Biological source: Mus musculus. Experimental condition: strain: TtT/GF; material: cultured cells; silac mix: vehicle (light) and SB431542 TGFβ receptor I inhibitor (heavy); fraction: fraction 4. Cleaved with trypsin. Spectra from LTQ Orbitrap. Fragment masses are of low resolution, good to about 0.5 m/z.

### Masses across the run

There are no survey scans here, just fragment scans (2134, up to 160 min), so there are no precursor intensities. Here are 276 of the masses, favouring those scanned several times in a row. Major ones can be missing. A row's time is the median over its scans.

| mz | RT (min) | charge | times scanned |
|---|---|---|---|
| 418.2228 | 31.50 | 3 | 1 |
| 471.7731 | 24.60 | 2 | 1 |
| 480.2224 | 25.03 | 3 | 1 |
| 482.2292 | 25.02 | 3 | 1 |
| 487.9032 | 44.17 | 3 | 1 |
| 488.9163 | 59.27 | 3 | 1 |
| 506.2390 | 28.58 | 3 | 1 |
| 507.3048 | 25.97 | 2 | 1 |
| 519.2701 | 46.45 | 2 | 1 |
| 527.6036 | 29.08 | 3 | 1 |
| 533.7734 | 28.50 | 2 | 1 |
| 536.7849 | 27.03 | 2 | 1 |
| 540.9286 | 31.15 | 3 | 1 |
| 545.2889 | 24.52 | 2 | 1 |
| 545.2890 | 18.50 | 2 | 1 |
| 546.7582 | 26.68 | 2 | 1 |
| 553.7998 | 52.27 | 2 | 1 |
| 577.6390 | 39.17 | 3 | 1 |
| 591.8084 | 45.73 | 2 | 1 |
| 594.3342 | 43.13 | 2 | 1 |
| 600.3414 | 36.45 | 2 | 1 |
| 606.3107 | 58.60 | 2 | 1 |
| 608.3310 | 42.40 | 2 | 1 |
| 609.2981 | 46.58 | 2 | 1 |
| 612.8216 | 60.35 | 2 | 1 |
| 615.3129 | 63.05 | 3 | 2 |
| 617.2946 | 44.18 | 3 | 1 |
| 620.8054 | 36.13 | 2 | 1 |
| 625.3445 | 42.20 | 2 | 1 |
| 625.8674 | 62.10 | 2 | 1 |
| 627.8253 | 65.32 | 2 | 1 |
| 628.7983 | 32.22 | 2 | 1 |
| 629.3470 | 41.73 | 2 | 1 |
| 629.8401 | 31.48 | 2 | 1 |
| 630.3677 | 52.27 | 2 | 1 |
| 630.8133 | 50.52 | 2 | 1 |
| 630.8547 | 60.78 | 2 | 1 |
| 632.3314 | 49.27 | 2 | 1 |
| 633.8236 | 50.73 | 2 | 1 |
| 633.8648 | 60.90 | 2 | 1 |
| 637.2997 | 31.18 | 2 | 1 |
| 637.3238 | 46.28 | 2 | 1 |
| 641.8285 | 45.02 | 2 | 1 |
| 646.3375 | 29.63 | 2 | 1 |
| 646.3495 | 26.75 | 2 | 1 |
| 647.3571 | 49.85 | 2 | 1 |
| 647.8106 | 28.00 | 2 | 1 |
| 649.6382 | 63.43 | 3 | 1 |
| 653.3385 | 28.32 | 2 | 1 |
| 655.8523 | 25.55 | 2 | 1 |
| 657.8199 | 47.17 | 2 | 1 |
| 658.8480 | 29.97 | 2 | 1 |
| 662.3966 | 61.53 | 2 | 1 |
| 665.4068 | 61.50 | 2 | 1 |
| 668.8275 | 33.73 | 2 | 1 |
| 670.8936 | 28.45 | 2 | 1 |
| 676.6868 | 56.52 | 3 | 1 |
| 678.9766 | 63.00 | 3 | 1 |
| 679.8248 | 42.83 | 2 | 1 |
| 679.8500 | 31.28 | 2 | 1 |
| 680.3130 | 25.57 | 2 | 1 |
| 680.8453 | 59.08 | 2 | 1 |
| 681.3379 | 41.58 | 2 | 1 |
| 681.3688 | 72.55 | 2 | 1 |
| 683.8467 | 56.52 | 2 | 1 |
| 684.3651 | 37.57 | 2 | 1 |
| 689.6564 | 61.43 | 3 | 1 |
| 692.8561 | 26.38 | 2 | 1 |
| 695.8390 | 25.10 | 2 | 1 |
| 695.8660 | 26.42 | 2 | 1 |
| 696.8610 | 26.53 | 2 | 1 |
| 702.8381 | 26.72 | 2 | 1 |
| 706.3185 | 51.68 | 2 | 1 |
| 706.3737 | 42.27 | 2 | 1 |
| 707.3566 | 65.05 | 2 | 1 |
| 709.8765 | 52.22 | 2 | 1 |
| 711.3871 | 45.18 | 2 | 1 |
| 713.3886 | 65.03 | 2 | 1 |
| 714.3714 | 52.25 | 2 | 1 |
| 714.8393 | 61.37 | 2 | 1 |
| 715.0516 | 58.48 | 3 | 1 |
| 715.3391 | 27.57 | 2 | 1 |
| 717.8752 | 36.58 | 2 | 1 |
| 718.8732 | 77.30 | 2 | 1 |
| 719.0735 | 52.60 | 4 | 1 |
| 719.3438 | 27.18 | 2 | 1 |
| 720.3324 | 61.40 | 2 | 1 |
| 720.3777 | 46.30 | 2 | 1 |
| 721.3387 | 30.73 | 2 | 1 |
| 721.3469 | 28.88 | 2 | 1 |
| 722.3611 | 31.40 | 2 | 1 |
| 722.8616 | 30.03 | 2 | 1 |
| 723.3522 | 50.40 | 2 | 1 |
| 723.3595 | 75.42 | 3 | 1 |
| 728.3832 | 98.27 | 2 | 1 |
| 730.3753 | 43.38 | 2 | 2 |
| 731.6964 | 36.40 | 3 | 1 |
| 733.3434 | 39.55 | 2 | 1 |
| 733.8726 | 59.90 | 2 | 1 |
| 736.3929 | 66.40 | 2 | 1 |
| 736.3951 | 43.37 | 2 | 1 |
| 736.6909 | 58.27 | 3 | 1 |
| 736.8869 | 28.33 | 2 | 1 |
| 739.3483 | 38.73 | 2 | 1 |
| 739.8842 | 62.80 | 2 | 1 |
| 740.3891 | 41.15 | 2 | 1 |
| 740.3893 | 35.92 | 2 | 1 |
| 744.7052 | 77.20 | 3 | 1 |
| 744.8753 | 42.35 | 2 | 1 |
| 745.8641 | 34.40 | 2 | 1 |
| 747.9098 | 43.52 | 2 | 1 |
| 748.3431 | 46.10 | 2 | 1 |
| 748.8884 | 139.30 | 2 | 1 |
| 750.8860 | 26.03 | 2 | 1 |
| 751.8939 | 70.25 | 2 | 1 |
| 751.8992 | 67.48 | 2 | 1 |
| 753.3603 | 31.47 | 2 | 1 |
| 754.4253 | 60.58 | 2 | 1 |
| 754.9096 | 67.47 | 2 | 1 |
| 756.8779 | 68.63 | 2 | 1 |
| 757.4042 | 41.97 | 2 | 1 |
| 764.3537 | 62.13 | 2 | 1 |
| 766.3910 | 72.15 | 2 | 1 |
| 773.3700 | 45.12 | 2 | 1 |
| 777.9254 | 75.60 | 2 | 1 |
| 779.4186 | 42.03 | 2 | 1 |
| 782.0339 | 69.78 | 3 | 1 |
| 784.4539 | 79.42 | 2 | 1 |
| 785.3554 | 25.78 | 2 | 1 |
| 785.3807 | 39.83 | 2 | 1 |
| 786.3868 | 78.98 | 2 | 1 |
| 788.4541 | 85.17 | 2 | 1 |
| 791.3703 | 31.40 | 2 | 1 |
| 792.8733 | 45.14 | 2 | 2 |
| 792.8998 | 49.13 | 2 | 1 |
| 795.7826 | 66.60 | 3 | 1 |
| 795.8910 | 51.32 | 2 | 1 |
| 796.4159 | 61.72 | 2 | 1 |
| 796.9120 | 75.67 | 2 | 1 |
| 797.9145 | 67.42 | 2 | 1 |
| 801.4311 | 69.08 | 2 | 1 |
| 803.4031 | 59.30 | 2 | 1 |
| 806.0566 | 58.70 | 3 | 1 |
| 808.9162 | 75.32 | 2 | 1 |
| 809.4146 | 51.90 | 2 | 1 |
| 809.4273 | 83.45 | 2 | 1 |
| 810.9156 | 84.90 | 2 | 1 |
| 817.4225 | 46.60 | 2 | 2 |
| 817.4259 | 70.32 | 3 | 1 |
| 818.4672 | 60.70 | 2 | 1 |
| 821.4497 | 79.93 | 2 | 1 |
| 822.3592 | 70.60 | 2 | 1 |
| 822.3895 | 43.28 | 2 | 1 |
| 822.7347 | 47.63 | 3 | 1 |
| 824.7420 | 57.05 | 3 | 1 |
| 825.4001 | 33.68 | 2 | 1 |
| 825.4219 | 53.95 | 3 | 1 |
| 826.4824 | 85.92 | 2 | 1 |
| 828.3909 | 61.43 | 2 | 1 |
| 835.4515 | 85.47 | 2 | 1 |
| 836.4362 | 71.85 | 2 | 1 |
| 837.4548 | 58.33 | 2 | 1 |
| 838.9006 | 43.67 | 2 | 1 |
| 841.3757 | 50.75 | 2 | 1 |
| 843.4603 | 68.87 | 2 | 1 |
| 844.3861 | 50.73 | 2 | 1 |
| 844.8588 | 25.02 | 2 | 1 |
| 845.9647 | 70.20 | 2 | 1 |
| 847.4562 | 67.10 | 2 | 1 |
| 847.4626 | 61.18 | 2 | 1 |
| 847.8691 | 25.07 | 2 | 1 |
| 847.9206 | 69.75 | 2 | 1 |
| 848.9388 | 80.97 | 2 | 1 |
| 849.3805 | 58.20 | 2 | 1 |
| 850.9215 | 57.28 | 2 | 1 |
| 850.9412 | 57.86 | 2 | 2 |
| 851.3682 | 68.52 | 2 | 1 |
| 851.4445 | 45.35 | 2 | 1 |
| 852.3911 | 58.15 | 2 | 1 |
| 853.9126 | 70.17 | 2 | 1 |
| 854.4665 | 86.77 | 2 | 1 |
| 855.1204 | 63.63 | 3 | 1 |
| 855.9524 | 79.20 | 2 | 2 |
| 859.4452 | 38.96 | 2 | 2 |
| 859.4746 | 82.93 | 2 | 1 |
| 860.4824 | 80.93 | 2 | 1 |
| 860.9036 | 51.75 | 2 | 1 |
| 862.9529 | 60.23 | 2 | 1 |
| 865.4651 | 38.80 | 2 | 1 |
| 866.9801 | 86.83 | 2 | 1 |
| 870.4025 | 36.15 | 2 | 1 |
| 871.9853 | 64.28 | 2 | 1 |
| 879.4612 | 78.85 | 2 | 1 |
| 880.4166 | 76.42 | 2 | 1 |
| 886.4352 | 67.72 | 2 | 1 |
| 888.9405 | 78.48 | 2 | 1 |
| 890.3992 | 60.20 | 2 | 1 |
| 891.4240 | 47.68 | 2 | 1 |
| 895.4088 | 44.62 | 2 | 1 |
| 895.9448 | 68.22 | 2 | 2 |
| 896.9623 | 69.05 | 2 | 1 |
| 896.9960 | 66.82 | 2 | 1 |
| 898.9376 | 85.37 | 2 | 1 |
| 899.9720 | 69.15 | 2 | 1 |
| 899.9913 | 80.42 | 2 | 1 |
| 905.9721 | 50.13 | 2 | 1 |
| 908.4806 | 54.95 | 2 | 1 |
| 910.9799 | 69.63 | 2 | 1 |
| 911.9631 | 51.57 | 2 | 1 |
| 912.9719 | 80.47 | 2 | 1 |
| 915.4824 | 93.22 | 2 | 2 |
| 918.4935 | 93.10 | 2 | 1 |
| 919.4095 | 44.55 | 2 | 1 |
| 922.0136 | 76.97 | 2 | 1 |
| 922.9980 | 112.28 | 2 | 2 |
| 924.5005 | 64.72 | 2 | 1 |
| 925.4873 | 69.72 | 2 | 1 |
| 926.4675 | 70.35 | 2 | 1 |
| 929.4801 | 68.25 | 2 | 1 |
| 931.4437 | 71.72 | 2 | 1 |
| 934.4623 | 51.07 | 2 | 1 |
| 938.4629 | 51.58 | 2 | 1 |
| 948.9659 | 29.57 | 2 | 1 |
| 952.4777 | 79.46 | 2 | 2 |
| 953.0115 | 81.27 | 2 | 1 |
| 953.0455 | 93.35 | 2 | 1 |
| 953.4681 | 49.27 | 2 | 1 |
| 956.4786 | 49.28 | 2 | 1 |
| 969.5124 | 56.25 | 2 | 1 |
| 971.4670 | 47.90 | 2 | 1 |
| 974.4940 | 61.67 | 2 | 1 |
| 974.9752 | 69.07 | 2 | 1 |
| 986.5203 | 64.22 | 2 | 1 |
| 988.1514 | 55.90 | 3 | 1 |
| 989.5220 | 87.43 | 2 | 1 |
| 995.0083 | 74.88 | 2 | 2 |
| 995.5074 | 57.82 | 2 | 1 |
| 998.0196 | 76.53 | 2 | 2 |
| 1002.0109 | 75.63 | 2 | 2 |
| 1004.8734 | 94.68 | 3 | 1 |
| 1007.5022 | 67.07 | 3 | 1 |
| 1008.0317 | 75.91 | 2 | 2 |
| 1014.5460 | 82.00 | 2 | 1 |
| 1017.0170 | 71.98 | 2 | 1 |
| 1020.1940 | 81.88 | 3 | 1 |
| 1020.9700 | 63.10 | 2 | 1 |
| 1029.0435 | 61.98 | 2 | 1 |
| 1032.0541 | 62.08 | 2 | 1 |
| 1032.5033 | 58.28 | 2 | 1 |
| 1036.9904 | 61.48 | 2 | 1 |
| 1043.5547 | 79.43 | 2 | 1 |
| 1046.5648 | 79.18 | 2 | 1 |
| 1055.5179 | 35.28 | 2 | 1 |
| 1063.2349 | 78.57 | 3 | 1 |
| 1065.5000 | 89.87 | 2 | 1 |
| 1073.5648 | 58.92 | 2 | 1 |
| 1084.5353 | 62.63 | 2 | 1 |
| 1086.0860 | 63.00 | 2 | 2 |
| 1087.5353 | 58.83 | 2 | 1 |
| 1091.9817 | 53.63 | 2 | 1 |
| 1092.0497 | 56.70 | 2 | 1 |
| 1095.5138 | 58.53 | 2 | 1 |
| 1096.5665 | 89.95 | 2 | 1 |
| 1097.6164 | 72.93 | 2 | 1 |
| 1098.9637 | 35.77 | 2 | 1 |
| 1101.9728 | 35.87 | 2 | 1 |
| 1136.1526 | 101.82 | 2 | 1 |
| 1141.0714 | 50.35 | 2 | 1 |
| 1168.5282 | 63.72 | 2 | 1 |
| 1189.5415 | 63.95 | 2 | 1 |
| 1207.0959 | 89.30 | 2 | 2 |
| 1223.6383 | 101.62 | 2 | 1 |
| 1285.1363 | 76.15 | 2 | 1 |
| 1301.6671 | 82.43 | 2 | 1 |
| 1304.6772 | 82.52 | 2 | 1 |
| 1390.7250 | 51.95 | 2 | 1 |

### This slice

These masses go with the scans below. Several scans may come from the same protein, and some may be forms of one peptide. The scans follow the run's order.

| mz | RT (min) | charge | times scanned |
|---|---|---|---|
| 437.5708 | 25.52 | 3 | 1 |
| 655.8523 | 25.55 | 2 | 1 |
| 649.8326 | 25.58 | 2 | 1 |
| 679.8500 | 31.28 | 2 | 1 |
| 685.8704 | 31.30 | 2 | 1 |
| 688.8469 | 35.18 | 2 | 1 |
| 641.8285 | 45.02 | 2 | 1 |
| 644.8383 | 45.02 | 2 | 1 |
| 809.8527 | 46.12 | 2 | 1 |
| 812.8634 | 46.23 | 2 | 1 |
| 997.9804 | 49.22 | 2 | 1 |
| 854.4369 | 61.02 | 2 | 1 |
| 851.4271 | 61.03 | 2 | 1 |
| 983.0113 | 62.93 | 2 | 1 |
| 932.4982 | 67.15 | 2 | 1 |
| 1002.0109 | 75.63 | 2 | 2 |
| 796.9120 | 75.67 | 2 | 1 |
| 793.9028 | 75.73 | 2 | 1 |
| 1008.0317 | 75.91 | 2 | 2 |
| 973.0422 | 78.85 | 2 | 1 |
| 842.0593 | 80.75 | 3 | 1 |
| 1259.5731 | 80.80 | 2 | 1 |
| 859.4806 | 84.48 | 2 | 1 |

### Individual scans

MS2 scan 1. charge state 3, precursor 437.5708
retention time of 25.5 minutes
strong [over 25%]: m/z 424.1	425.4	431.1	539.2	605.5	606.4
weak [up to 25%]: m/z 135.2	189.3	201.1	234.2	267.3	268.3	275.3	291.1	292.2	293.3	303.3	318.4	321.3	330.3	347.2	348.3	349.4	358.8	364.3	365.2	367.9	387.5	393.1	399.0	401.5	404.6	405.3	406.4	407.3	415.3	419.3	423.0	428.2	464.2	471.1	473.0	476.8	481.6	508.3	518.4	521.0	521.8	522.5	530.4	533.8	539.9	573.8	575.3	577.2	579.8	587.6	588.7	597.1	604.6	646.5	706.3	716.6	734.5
Putative peptide: VK[Label:13C(6)]DDIESLHDK[Label:13C(6)]
ID confidence: very high
From: Cytoplasmic dynein 1 heavy chain 1 (Dync1h1, Q9JHU4)
Fragment assignments:
b2: 234.2
y5++: 303.3
y10+++: 404.6
y3: 405.3
y7++: 424.1
b4: 464.2
y9-H2O++: 530.4
y9++: 539.2
b5: 577.2
b10++: 579.8
y5: 605.5
b6: 706.3
y6: 734.5

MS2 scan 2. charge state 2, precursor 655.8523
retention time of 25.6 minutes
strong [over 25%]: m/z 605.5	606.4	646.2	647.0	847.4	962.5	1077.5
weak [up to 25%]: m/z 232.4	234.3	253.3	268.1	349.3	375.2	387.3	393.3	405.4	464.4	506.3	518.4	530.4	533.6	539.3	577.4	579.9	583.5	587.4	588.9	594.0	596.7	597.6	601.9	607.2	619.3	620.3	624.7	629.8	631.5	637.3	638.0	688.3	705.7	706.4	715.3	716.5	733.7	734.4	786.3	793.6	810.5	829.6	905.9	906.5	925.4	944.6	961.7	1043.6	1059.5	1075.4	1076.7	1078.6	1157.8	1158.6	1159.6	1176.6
The same neutral mass as scan 1, at another charge and at about the same time. Recurring here: scan 1's b2, b4, b5, b6, b10++, y5, y6 and y9++.
Putative peptide: VK[Label:13C(6)]DDIESLHDK[Label:13C(6)]
ID confidence: very high
From: Cytoplasmic dynein 1 heavy chain 1 (Dync1h1, Q9JHU4)
Fragment assignments:
b2: 234.3
y2: 268.1
b3: 349.3
y3-H2O: 387.3
b4: 464.4
y4: 518.4
y9++: 539.3
b5: 577.4
b10++: 579.9
y5-H2O: 587.4
y5: 605.5
y10++: 606.4
p-H2O++: 647.0
b6-H2O: 688.3
b6: 706.4
y6-H2O: 716.5
y6: 734.4
y7-H2O: 829.6
y7: 847.4
b8: 906.5
y8-H2O: 944.6
y8: 962.5
b9: 1043.6
y9-H2O: 1059.5
y9: 1077.5
y9 isotope: 1078.6
b10: 1158.6
b10 isotope: 1159.6

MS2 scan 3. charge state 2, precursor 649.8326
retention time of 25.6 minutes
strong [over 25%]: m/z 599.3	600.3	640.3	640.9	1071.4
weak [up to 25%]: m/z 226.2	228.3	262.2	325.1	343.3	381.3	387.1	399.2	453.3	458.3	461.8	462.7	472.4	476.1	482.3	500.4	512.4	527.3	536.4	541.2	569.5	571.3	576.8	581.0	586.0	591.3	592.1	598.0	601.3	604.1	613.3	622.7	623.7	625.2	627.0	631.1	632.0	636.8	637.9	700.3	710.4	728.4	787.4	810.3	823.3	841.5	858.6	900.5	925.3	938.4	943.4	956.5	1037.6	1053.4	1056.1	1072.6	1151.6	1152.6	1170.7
Putative peptide: VKDDIESLHDK
ID confidence: very high
From: Cytoplasmic dynein 1 heavy chain 1 (Dync1h1, Q9JHU4)
Fragment assignments:
b2: 228.3
y2: 262.2
b3-H2O: 325.1
b3: 343.3
y3-H2O: 381.3
y3: 399.2
b4: 458.3
y4: 512.4
y9++: 536.4
b5: 571.3
b10++: 576.8
y5: 599.3
y10++: 600.3
p-H2O++: 640.9
b6: 700.3
y6-H2O: 710.4
y6: 728.4
b7: 787.4
y7: 841.5
b8: 900.5
y8: 956.5
b9: 1037.6
y9-H2O: 1053.4
y9: 1071.4
y9 isotope: 1072.6
b10: 1152.6

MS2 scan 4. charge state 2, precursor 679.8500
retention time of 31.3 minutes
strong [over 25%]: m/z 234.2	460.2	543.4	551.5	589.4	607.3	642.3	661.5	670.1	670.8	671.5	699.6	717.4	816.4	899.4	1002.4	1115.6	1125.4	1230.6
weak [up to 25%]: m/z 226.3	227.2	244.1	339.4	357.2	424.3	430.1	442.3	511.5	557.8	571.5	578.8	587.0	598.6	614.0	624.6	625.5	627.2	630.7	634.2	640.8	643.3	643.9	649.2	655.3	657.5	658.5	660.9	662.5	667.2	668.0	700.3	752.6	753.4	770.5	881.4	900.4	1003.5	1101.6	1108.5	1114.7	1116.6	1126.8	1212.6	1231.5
Putative peptide: KDIWVQEPESK
ID confidence: very high
From: Amine oxidase [flavin-containing] A (Maoa, Q64133)
Fragment assignments:
b2-H2O: 226.3
y2: 234.2
b2: 244.1
b3: 357.2
y4: 460.2
b4: 543.4
y5: 589.4
b5: 642.3
b5 isotope: 643.3
p-H2O++: 670.8
y6: 717.4
b6: 770.5
y7: 816.4
b7-H2O: 881.4
b7: 899.4
b7 isotope: 900.4
y8: 1002.4
y8 isotope: 1003.5
b9-NH3: 1108.5
y9: 1115.6
y9 isotope: 1116.6
b9: 1125.4
b10: 1212.6
y10: 1230.6
y10 isotope: 1231.5

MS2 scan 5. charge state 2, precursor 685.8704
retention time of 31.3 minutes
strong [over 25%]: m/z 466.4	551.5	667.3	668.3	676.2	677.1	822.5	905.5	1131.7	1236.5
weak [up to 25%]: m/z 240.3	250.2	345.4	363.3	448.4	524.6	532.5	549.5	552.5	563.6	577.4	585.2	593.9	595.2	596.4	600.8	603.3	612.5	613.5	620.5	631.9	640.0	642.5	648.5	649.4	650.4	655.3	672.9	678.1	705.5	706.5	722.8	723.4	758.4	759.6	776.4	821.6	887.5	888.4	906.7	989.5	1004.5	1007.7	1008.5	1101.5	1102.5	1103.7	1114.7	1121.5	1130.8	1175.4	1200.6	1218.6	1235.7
Putative peptide: K[Label:13C(6)]DIWVQEPESK[Label:13C(6)]
ID confidence: very high
From: Amine oxidase [flavin-containing] A (Maoa, Q64133)
Fragment assignments:
y2: 240.3
b2: 250.2
b3-H2O: 345.4
b3: 363.3
y4: 466.4
b4: 549.5
y5-H2O: 577.4
y5: 595.2
y5 isotope: 596.4
b5: 648.5
p-H2O++: 677.1
y6-H2O: 705.5
y6: 723.4
b6-H2O: 758.4
b6: 776.4
y7: 822.5
b7-H2O: 887.5
b7: 905.5
y8: 1008.5
y9: 1121.5
b9: 1131.7
b10-H2O: 1200.6
y10: 1236.5

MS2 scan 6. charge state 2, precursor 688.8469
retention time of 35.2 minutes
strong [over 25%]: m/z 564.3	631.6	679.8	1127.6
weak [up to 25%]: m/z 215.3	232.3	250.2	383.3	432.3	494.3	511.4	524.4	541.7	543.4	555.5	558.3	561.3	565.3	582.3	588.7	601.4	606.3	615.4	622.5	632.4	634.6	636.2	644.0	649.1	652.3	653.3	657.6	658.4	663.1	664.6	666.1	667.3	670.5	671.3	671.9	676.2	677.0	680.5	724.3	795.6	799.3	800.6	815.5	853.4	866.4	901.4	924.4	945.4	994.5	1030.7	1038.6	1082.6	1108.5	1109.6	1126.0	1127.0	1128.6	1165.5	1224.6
Putative peptide: DK[Label:13C(6)]PETFEGQWK[Label:13C(6)]
ID confidence: very high
From: Methylsterol monooxygenase 1 (Msmo1, Q9CRA4)
Fragment assignments:
b2-H2O: 232.3
b2: 250.2
y4: 524.4
y9++: 564.3
y10++: 631.6
y5-NH3: 636.2
y5: 653.3
p-H2O++: 679.8
b6: 724.3
y6: 800.6
b7: 853.4
y7: 901.4
y8: 1030.7
b9: 1038.6
y9: 1127.6
y9 isotope: 1128.6
b10: 1224.6

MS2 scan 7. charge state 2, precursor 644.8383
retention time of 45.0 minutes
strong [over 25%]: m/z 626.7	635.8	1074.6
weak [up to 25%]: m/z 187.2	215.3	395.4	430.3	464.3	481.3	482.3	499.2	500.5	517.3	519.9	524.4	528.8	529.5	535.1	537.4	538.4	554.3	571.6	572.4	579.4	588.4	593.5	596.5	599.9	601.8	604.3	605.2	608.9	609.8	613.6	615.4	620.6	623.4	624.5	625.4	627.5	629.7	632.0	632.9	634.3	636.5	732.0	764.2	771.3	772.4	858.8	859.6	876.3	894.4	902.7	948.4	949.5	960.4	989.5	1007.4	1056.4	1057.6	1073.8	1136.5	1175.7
Putative peptide: LTNTSFTEIEK[Label:13C(6)]
ID confidence: very high
From: ADP-ribosylation factor GTPase-activating protein 3 (Arfgap3, Q9D8S3)
Fragment assignments:
a2: 187.2
b2: 215.3
y3: 395.4
b4: 430.3
b5: 517.3
y4: 524.4
y9-H2O++: 528.8
y10++: 588.4
y5: 625.4
p-H2O++: 635.8
y6: 772.4
y7: 859.6
y8: 960.4
b9-H2O: 989.5
y9: 1074.6
b10: 1136.5

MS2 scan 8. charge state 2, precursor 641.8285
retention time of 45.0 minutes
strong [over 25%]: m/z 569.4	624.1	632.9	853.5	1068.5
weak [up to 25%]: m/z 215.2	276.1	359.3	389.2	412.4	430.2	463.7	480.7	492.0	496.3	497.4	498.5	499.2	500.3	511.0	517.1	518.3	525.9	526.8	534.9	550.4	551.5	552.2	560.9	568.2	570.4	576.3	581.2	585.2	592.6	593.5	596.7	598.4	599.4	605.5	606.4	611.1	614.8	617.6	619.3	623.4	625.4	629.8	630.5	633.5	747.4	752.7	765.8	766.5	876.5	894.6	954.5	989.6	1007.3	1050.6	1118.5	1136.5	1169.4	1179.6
Compared with scan 7, the neutral mass is about 6.02 Da lighter. Recurring here: scan 7's b2, b4 and b10. Moved by the same mass: scan 7's y3 to 389.2, y4 to 518.3, y5 to 619.3, y6 to 766.5, y7 to 853.5.
Putative peptide: LTNTSFTEIEK
ID confidence: very high
From: ADP-ribosylation factor GTPase-activating protein 3 (Arfgap3, Q9D8S3)
Fragment assignments:
b2: 215.2
y2: 276.1
y3: 389.2
b4: 430.2
b5-H2O: 499.2
y4: 518.3
y9-H2O++: 525.9
y9++: 534.9
y10++: 585.2
y5: 619.3
p-H2O++: 632.9
y6: 766.5
y7: 853.5
y8: 954.5
y9: 1068.5
b10-H2O: 1118.5
b10: 1136.5

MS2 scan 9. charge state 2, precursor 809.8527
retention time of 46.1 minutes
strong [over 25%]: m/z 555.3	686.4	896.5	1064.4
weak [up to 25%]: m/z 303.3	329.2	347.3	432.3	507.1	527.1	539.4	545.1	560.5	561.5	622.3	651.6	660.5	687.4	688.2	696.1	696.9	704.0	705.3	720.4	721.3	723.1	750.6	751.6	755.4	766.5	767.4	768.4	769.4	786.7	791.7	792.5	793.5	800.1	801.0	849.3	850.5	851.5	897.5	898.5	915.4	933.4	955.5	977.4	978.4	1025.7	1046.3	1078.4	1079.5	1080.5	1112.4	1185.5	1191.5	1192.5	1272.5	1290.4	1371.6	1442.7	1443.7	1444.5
Putative peptide: C[Carbamidomethyl]SVC[Carbamidomethyl]SEPIMPEPGR
ID confidence: very high
From: Zyxin (Zyx, Q62523)
Fragment assignments:
y3: 329.2
b3: 347.3
b4: 507.1
y5: 555.3
y6 or y12++: 686.4
b6-H2O: 705.3
b6: 723.1
y8: 896.5
y8 isotope: 897.5
b8-H2O: 915.4
b8: 933.4
y9: 1025.7
b9-H2O: 1046.3
b9: 1064.4
y10: 1112.4
y11: 1272.5
b11: 1290.4
y12: 1371.6

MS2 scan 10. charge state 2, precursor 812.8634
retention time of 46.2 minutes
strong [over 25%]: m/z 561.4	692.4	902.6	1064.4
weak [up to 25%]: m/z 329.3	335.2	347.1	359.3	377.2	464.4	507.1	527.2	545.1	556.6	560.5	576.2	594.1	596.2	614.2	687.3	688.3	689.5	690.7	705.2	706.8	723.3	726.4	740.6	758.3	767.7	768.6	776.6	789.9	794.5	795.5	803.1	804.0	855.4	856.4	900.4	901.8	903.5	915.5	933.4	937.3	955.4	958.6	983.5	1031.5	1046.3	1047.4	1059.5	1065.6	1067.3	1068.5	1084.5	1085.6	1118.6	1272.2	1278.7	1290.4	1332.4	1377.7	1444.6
Compared with scan 9, this peptide measures about 6.02 Da heavier. The peaks in common include scan 9's b3, b6, b8, b9 and b11. Shifted by that mass: scan 9's y3 to 335.2, y5 to 561.4, y8 to 902.6, y9 to 1031.5, y10 to 1118.6.
Putative peptide: C[Carbamidomethyl]SVC[Carbamidomethyl]SEPIMPEPGR[Label:13C(6)]
ID confidence: very high
From: Zyxin (Zyx, Q62523)
Fragment assignments:
b3-H2O: 329.3
y3: 335.2
b3: 347.1
y5: 561.4
y12++: 689.5
y6: 692.4
b6-H2O: 705.2
b6: 723.3
p-H2O++: 804.0
y8: 902.6
y8 isotope: 903.5
b8-H2O: 915.5
b8: 933.4
y9: 1031.5
b9-H2O: 1046.3
b9-H2O isotope: 1047.4
b9: 1064.4
y10: 1118.6
y11: 1278.7
b11: 1290.4
y12: 1377.7
b13: 1444.6

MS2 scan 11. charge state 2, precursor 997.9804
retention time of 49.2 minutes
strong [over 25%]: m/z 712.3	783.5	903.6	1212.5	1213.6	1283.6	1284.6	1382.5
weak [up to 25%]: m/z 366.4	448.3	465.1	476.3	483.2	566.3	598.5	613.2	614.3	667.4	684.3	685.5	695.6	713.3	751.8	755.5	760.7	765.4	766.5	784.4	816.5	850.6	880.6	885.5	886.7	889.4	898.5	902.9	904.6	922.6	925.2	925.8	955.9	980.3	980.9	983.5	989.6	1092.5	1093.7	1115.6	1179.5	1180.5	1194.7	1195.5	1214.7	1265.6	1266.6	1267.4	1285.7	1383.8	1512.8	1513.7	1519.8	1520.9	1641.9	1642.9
Putative peptide: FAQEHVAPLVSSMDENSK[Label:13C(6)]
ID confidence: very high
From: Short/branched chain specific acyl-CoA dehydrogenase, mitochondrial (Acadsb, Q9DBL1)
Fragment assignments:
a4: 448.3
y4-H2O: 465.1
b4: 476.3
y4: 483.2
b5: 613.2
b5 isotope: 614.3
a6: 684.3
b6: 712.3
b6 isotope: 713.3
a7: 755.5
y14++: 760.7
b7-H2O: 765.4
b7: 783.5
b7 isotope: 784.4
y7: 816.5
b8: 880.6
y8-H2O: 885.5
y8: 903.6
y8 isotope: 904.6
b10: 1092.5
b10 isotope: 1093.7
y10: 1115.6
b11: 1179.5
b11 isotope: 1180.5
y11-H2O: 1194.7
y11: 1212.5
y11 isotope: 1213.6
y12-H2O: 1265.6
y12: 1283.6
y12 isotope: 1284.6
y13: 1382.5
b14: 1512.8
b14 isotope: 1513.7
y14: 1519.8
y14 isotope: 1520.9
b15: 1641.9
b15 isotope: 1642.9

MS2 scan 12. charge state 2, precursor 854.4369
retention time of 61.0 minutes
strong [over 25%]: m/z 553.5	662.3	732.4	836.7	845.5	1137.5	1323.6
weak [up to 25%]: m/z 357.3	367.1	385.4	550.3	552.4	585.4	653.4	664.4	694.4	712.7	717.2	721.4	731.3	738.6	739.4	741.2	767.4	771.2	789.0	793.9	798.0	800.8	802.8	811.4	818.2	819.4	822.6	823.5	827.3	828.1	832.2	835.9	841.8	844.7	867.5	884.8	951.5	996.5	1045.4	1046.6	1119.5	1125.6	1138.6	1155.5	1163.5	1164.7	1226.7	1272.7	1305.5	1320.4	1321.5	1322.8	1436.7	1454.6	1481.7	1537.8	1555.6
Putative peptide: LLGTPTEEQWPAMTK[Label:13C(6)]
ID confidence: very high
From: Cyclin-dependent kinase 5 (Cdk5, P49615)
Fragment assignments:
a4: 357.3
y3 or b4: 385.4
y5: 553.5
y11++: 662.3
b7-H2O: 694.4
y12++ or b7: 712.7
y6-H2O: 721.4
y13-H2O++: 732.4
y6: 739.4
y13++: 741.2
y14++: 798.0
b8-H2O: 823.5
p-H2O++: 845.5
y7: 867.5
b9-H2O: 951.5
y8: 996.5
y9: 1125.6
b10-H2O: 1137.5
b10: 1155.5
y10: 1226.7
y11: 1323.6
b13-H2O: 1436.7
b13: 1454.6
y13: 1481.7
b14-H2O: 1537.8

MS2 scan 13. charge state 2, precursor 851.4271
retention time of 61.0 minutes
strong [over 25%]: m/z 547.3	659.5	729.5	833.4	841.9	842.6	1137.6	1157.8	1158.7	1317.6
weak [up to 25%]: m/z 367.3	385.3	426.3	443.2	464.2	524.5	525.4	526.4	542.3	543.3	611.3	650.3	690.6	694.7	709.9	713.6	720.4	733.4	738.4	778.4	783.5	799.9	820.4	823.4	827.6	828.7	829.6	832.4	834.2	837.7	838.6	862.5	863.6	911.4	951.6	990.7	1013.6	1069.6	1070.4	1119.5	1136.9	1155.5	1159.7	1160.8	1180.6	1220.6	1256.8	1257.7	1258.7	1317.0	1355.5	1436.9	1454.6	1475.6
Relative to scan 12, the neutral mass is about 6.02 Da lighter. The peaks in common include scan 12's b10 and b13. Shifted by that mass: scan 12's y5 to 547.3, y6 to 733.4, y8 to 990.7, y9 to 1119.5, y10 to 1220.6.
Putative peptide: LLGTPTEEQWPAMTK
ID confidence: very high
From: Cyclin-dependent kinase 5 (Cdk5, P49615)
Fragment assignments:
b4-H2O: 367.3
b4: 385.3
b5-H2O: 464.2
y5: 547.3
y11++: 659.5
y12++: 709.9
y13-H2O++: 729.5
y6: 733.4
y13++: 738.4
b8-H2O: 823.4
p-H2O++: 842.6
b9-H2O: 951.6
y8: 990.7
y9: 1119.5
b10-H2O: 1137.6
b10: 1155.5
y10: 1220.6
y11: 1317.6
b13: 1454.6
y13: 1475.6

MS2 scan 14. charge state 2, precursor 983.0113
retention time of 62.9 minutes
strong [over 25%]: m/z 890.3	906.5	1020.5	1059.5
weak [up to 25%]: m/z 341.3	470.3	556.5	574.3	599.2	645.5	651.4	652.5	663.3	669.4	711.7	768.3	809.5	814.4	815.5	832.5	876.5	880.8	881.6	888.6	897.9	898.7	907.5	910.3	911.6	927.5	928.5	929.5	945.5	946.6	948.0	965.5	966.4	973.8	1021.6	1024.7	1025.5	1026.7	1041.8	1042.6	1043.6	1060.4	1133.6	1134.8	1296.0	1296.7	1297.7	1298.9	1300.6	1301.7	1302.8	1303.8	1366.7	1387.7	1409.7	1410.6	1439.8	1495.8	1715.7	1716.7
Putative peptide: ITNQVIYLNPPIEEC[Carbamidomethyl]R[Label:13C(6)]
ID confidence: very high
From: Cytoplasmic dynein 1 heavy chain 1 (Dync1h1, Q9JHU4)
Fragment assignments:
b5: 556.5
y4: 599.2
b6-H2O: 651.4
b6: 669.4
y6: 809.5
b7-H2O: 814.4
b7: 832.5
y7: 906.5
y7 isotope: 907.5
b8-NH3: 928.5
b8-NH3 isotope: 929.5
b8: 945.5
b8 isotope: 946.6
y8: 1020.5
y8 isotope: 1021.6
b9-NH3: 1042.6
b9-NH3 isotope: 1043.6
b9: 1059.5
b9 isotope: 1060.4
y9: 1133.6
y9 isotope: 1134.8
y10: 1296.7
y10 isotope: 1297.7
b12: 1366.7
y11: 1409.7
y11 isotope: 1410.6
b13: 1495.8

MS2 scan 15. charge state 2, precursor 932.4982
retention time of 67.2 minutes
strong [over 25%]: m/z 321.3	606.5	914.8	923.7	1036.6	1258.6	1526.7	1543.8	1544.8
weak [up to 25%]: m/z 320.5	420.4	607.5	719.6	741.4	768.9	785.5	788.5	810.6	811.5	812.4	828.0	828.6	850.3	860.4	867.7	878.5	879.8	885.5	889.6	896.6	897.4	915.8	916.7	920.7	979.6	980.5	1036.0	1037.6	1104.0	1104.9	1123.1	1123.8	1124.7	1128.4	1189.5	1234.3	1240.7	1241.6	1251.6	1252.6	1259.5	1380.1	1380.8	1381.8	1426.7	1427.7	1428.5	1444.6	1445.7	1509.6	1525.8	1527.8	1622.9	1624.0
Putative peptide: QIIEEQSGPYIWVPAK[Label:13C(6)]
ID confidence: very high
From: Disks large homolog 1 (Dlg1, Q811D0)
Fragment assignments:
y3: 321.3
y4: 420.4
y5: 606.5
y5 isotope: 607.5
y6: 719.6
b6: 741.4
b7-NH3: 811.5
b7: 828.6
b8: 885.5
p-H2O++: 923.7
y8: 979.6
y8 isotope: 980.5
y9: 1036.6
y9 isotope: 1037.6
y10: 1123.8
y10 isotope: 1124.7
b10-NH3: 1128.4
b11-H2O: 1240.7
b11-NH3: 1241.6
y11: 1251.6
y11 isotope: 1252.6
b11: 1258.6
b11 isotope: 1259.5
y12: 1380.8
y12 isotope: 1381.8
b12-H2O: 1426.7
b12-NH3: 1427.7
b12-NH3 isotope: 1428.5
b12: 1444.6
b12 isotope: 1445.7
y13: 1509.6
b13-H2O: 1525.8
b13-NH3: 1526.7
b13-NH3 isotope: 1527.8
b13: 1543.8
b13 isotope: 1544.8
y14: 1622.9
y14 isotope: 1624.0

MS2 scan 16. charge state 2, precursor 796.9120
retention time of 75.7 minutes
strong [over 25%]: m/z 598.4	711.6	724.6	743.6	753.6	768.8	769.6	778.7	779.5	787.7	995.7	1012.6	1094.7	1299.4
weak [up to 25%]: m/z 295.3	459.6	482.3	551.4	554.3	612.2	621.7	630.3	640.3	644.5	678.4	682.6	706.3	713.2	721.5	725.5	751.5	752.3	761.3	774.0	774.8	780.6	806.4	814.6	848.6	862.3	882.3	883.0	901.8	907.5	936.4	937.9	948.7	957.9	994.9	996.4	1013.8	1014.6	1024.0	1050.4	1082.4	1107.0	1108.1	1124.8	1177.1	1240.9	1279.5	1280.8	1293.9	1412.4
Putative peptide: NPTWVLLEEC[Carbamidomethyl]GLR[Label:13C(6)]
ID confidence: very high
From: Gasdermin-D (Gsdmd, Q9D8T2)
Fragment assignments:
b3-H2O: 295.3
b4-NH3: 482.3
b5: 598.4
y5: 640.3
b6: 711.6
y6-H2O: 751.5
y6: 769.6
p-H2O++: 787.7
y8: 995.7
y9: 1094.7
y10: 1280.8

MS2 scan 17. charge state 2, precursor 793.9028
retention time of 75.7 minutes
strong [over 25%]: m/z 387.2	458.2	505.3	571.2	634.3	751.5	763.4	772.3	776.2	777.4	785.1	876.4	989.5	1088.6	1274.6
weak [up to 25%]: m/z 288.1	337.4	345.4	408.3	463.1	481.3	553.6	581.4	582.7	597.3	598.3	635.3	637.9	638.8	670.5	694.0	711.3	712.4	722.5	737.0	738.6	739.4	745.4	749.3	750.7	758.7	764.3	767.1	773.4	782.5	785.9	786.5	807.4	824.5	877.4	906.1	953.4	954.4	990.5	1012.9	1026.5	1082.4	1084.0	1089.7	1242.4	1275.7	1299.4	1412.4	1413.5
Relative to scan 16, the neutral mass is about 6.02 Da lighter. The peaks in common include that scan's b5 and b6. Shifted by that mass: scan 16's y5 to 634.3, y6 to 763.4, y8 to 989.5, y9 to 1088.6, y10 to 1274.6.
Putative peptide: NPTWVLLEEC[Carbamidomethyl]GLR
ID confidence: very high
From: Gasdermin-D (Gsdmd, Q9D8T2)
Fragment assignments:
y2: 288.1
y3: 345.4
b4-H2O: 481.3
y4: 505.3
b5-NH3: 581.4
b5: 598.3
y5: 634.3
y5 isotope: 635.3
y10++: 637.9
b6: 711.3
b6 isotope: 712.4
y12++: 737.0
y6-H2O: 745.4
y6: 763.4
y6 isotope: 764.3
p-H2O++: 785.1
b7-NH3: 807.4
b7: 824.5
y7: 876.4
y7 isotope: 877.4
b8: 953.4
b8 isotope: 954.4
y8: 989.5
y8 isotope: 990.5
b9: 1082.4
y9: 1088.6
y9 isotope: 1089.7
y10: 1274.6
y10 isotope: 1275.7

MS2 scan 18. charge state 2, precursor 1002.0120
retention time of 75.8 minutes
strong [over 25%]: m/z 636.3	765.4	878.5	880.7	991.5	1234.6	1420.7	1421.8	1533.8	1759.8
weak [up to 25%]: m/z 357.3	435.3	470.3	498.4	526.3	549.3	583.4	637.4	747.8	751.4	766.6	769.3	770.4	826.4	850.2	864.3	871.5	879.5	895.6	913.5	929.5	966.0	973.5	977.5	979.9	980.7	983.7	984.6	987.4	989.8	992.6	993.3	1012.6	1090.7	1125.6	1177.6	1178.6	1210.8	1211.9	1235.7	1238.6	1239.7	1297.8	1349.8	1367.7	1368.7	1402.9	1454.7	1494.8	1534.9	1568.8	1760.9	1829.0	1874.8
Putative peptide: KDPELWGSVLLESNPYR
ID confidence: very high
From: Clathrin heavy chain 1 (Cltc, Q68FD5)
Fragment assignments:
y3: 435.3
b4: 470.3
y4: 549.3
b5: 583.4
y5: 636.3
y5 isotope: 637.4
b6-H2O: 751.4
y6: 765.4
y6 isotope: 766.6
b6: 769.3
b6 isotope: 770.4
b7: 826.4
y15-H2O++: 871.5
y7: 878.5
y7 isotope: 879.5
y15++: 880.7
b8-H2O: 895.6
b8: 913.5
y8-H2O: 973.5
y8: 991.5
y8 isotope: 992.6
b9: 1012.6
y9: 1090.7
b10: 1125.6
y10: 1177.6
y10 isotope: 1178.6
y11: 1234.6
y11 isotope: 1235.7
b11: 1238.6
b11 isotope: 1239.7
b12-H2O: 1349.8
b12: 1367.7
b12 isotope: 1368.7
y12: 1420.7
y12 isotope: 1421.8
b13: 1454.7
y13: 1533.8
y13 isotope: 1534.9
b14: 1568.8
y15: 1759.8
y15 isotope: 1760.9
b16: 1829.0
y16: 1874.8

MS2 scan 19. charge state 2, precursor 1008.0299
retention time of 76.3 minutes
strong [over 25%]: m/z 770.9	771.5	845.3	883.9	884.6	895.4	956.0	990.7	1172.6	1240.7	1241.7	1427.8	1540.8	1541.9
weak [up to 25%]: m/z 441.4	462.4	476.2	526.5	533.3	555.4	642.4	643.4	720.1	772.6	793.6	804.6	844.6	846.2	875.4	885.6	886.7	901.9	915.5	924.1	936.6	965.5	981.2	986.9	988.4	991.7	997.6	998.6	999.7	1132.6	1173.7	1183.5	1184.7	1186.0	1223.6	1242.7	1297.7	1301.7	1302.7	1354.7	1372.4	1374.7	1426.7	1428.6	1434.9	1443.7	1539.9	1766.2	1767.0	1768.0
Putative peptide: K[Label:13C(6)]DPELWGSVLLESNPYR[Label:13C(6)]
ID confidence: very high
From: Clathrin heavy chain 1 (Cltc, Q68FD5)
Fragment assignments:
y3: 441.4
b4: 476.2
y4: 555.4
y5: 642.4
y5 isotope: 643.4
y13++: 770.9
y6: 771.5
y6 isotope: 772.6
a7: 804.6
y15++: 883.9
y7: 884.6
y7 isotope: 885.6
y8: 997.6
y8 isotope: 998.6
y10: 1183.5
y11-NH3: 1223.6
y11: 1240.7
y12: 1426.7
y13: 1539.9
y15: 1766.2

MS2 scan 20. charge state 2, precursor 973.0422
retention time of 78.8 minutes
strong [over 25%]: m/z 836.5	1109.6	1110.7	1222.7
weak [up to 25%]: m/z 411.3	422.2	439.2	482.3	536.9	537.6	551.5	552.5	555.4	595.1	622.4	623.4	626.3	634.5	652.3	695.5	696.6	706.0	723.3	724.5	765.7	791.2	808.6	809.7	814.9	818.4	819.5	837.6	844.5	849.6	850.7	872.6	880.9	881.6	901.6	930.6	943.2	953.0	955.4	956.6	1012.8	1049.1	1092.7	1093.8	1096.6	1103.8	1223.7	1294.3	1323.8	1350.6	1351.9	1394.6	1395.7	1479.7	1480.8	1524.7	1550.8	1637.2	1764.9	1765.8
Putative peptide: IAPLAEGALPYNLAELQR[Label:13C(6)]
ID confidence: very high
From: Electrogenic aspartate/glutamate antiporter SLC25A12, mitochondrial (Slc25a12, Q8BH59)
Fragment assignments:
y3: 422.2
y5: 622.4
b7: 652.3
b8: 723.3
b8 isotope: 724.5
b9-H2O: 818.4
b9-H2O isotope: 819.5
b9: 836.5
b9 isotope: 837.6
y7: 849.6
y16++: 880.9
b11: 1096.6
y9: 1109.6
y9 isotope: 1110.7
y10: 1222.7
y10 isotope: 1223.7
y12: 1350.6
b14: 1394.6
y13: 1479.7
b17: 1764.9
b17 isotope: 1765.8

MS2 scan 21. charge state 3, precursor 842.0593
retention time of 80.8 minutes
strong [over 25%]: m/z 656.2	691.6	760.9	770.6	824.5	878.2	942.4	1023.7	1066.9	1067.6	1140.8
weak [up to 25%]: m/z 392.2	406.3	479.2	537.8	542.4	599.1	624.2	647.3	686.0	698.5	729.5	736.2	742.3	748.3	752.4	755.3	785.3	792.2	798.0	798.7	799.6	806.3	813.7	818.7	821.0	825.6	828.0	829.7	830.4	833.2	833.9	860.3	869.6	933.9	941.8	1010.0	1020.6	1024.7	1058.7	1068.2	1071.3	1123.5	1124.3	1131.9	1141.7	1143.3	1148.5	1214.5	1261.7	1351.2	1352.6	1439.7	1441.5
Putative peptide: DEFSYQEMIANLPLC[Carbamidomethyl]SHPNPR[Label:13C(6)]
ID confidence: very high
From: Spermidine synthase (Srm, Q64674)
Fragment assignments:
b4: 479.2
y9++: 542.4
b5-H2O: 624.2
y11++: 656.2
y12++: 691.6
y13++: 748.3
y19+++ or b13-H2O++: 760.9
y14++: 813.7
y15++: 878.2
y16++: 942.4
y17++: 1023.7
b18++ or y18++: 1066.9
y19-H2O++ or y19-NH3++: 1131.9
y19++: 1140.8
b9: 1143.3
b10: 1214.5
b12: 1441.5

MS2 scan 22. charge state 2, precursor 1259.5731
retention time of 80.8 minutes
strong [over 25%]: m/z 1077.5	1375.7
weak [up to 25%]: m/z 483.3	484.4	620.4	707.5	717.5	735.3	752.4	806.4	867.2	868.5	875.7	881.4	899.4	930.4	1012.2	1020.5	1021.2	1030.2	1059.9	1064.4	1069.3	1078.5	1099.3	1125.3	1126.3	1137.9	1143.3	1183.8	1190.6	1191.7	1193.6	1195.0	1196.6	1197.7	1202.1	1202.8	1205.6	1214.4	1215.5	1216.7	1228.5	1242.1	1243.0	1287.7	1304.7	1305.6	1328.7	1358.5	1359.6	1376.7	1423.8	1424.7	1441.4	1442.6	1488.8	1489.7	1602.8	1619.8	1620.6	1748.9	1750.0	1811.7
Compared with scan 21, this peptide measures about 6.02 Da lighter. The peaks in common include that scan's b9, b10 and b12. Moved by the same mass, divided by the ion's charge: that scan's y17++ to 1020.5, y19++ to 1137.9.
Putative peptide: DEFSYQEMIANLPLC[Carbamidomethyl]SHPNPR
ID confidence: very high
From: Spermidine synthase (Srm, Q64674)
Fragment assignments:
y4: 483.3
y4 isotope: 484.4
y5: 620.4
y6: 707.5
b6-H2O: 752.4
y7: 867.2
b7-H2O: 881.4
b7: 899.4
y17++: 1020.5
b8: 1030.2
y9: 1077.5
y9 isotope: 1078.5
b9-H2O: 1125.3
y19++: 1137.9
b9: 1143.3
y10: 1190.6
y10 isotope: 1191.7
b10-H2O: 1196.6
b10-H2O isotope: 1197.7
y20++: 1202.1
b10: 1214.4
b10 isotope: 1215.5
y11: 1304.7
y11 isotope: 1305.6
b11: 1328.7
y12-NH3: 1358.5
y12-NH3 isotope: 1359.6
y12: 1375.7
y12 isotope: 1376.7
b12-H2O: 1423.8
b12-H2O isotope: 1424.7
b12: 1441.4
b12 isotope: 1442.6
y13: 1488.8
y13 isotope: 1489.7
y14: 1619.8
y15: 1748.9
y15 isotope: 1750.0
b15: 1811.7

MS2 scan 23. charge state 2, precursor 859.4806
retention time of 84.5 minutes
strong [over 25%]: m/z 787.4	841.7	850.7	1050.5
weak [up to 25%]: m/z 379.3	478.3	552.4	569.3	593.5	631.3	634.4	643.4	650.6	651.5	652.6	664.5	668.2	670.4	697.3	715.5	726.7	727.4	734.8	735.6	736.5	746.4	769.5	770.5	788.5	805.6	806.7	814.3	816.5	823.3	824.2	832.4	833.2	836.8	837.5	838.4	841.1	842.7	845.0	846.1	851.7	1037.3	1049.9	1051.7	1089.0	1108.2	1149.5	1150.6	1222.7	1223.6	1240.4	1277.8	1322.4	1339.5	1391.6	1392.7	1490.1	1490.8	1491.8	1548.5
Putative peptide: QVVNQVWEAADVLIK[Label:13C(6)]
ID confidence: very high
From: E3 ubiquitin-protein ligase HUWE1 (Huwe1, Q7TMY8)
Fragment assignments:
y3: 379.3
y4: 478.3
b5-NH3: 552.4
b5: 569.3
y5: 593.5
b6-NH3: 651.5
b6-NH3 isotope: 652.6
y6: 664.5
b6: 668.2
y7: 735.6
y7 isotope: 736.5
b7-NH3: 837.5
b7-NH3 isotope: 838.4
p-H2O++: 850.7
y9: 1050.5
y9 isotope: 1051.7
y10: 1149.5
y10 isotope: 1150.6
b11-H2O: 1222.7
b11-NH3: 1223.6
b11: 1240.4
y11: 1277.8
b12: 1339.5
y12: 1391.6
y12 isotope: 1392.7
y13: 1490.8
y13 isotope: 1491.8

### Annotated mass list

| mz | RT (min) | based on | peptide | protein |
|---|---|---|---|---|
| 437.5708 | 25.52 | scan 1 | VK[Label:13C(6)]DDIESLHDK[Label:13C(6)] | Dync1h1 |
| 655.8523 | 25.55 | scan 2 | VK[Label:13C(6)]DDIESLHDK[Label:13C(6)] | Dync1h1 |
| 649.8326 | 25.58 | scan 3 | VKDDIESLHDK | Dync1h1 |
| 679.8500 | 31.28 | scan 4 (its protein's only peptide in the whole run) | KDIWVQEPESK | Maoa (rests on one peptide) |
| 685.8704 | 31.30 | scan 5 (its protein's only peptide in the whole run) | K[Label:13C(6)]DIWVQEPESK[Label:13C(6)] | Maoa (rests on one peptide) |
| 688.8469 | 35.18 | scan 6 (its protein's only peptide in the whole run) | DK[Label:13C(6)]PETFEGQWK[Label:13C(6)] | Msmo1 (rests on one peptide) |
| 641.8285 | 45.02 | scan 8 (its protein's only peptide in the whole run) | LTNTSFTEIEK | Arfgap3 (rests on one peptide) |
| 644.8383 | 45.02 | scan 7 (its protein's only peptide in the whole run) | LTNTSFTEIEK[Label:13C(6)] | Arfgap3 (rests on one peptide) |
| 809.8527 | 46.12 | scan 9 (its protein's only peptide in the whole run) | C[Carbamidomethyl]SVC[Carbamidomethyl]SEPIMPEPGR | Zyx (rests on one peptide) |
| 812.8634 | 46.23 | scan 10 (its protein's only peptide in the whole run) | C[Carbamidomethyl]SVC[Carbamidomethyl]SEPIMPEPGR[Label:13C(6)] | Zyx (rests on one peptide) |
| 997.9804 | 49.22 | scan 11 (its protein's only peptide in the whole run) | FAQEHVAPLVSSMDENSK[Label:13C(6)] | Acadsb (rests on one peptide) |
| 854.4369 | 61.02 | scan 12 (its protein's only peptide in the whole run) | LLGTPTEEQWPAMTK[Label:13C(6)] | Cdk5 (rests on one peptide) |
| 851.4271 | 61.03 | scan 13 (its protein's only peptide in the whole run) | LLGTPTEEQWPAMTK | Cdk5 (rests on one peptide) |
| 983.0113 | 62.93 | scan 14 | ITNQVIYLNPPIEEC[Carbamidomethyl]R[Label:13C(6)] | Dync1h1 |
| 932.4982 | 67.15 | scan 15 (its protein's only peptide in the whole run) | QIIEEQSGPYIWVPAK[Label:13C(6)] | Dlg1 (rests on one peptide) |
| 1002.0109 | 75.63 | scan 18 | KDPELWGSVLLESNPYR | Cltc |
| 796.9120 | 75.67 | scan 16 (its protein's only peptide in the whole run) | NPTWVLLEEC[Carbamidomethyl]GLR[Label:13C(6)] | Gsdmd (rests on one peptide) |
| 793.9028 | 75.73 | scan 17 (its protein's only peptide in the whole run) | NPTWVLLEEC[Carbamidomethyl]GLR | Gsdmd (rests on one peptide) |
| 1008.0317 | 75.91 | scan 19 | K[Label:13C(6)]DPELWGSVLLESNPYR[Label:13C(6)] | Cltc |
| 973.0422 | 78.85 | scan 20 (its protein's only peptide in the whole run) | IAPLAEGALPYNLAELQR[Label:13C(6)] | Slc25a12 (rests on one peptide) |
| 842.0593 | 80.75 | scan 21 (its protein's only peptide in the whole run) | DEFSYQEMIANLPLC[Carbamidomethyl]SHPNPR[Label:13C(6)] | Srm (rests on one peptide) |
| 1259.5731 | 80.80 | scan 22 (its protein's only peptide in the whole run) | DEFSYQEMIANLPLC[Carbamidomethyl]SHPNPR | Srm (rests on one peptide) |
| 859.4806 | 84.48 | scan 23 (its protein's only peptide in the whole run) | QVVNQVWEAADVLIK[Label:13C(6)] | Huwe1 (rests on one peptide) |

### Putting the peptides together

- Scans 1, 2, 3 and 14: 2 peptides of Cytoplasmic dynein 1 heavy chain 1 (Dync1h1, Q9JHU4). These scans cover residues 610-620 and 962-977 of its 4644 residues.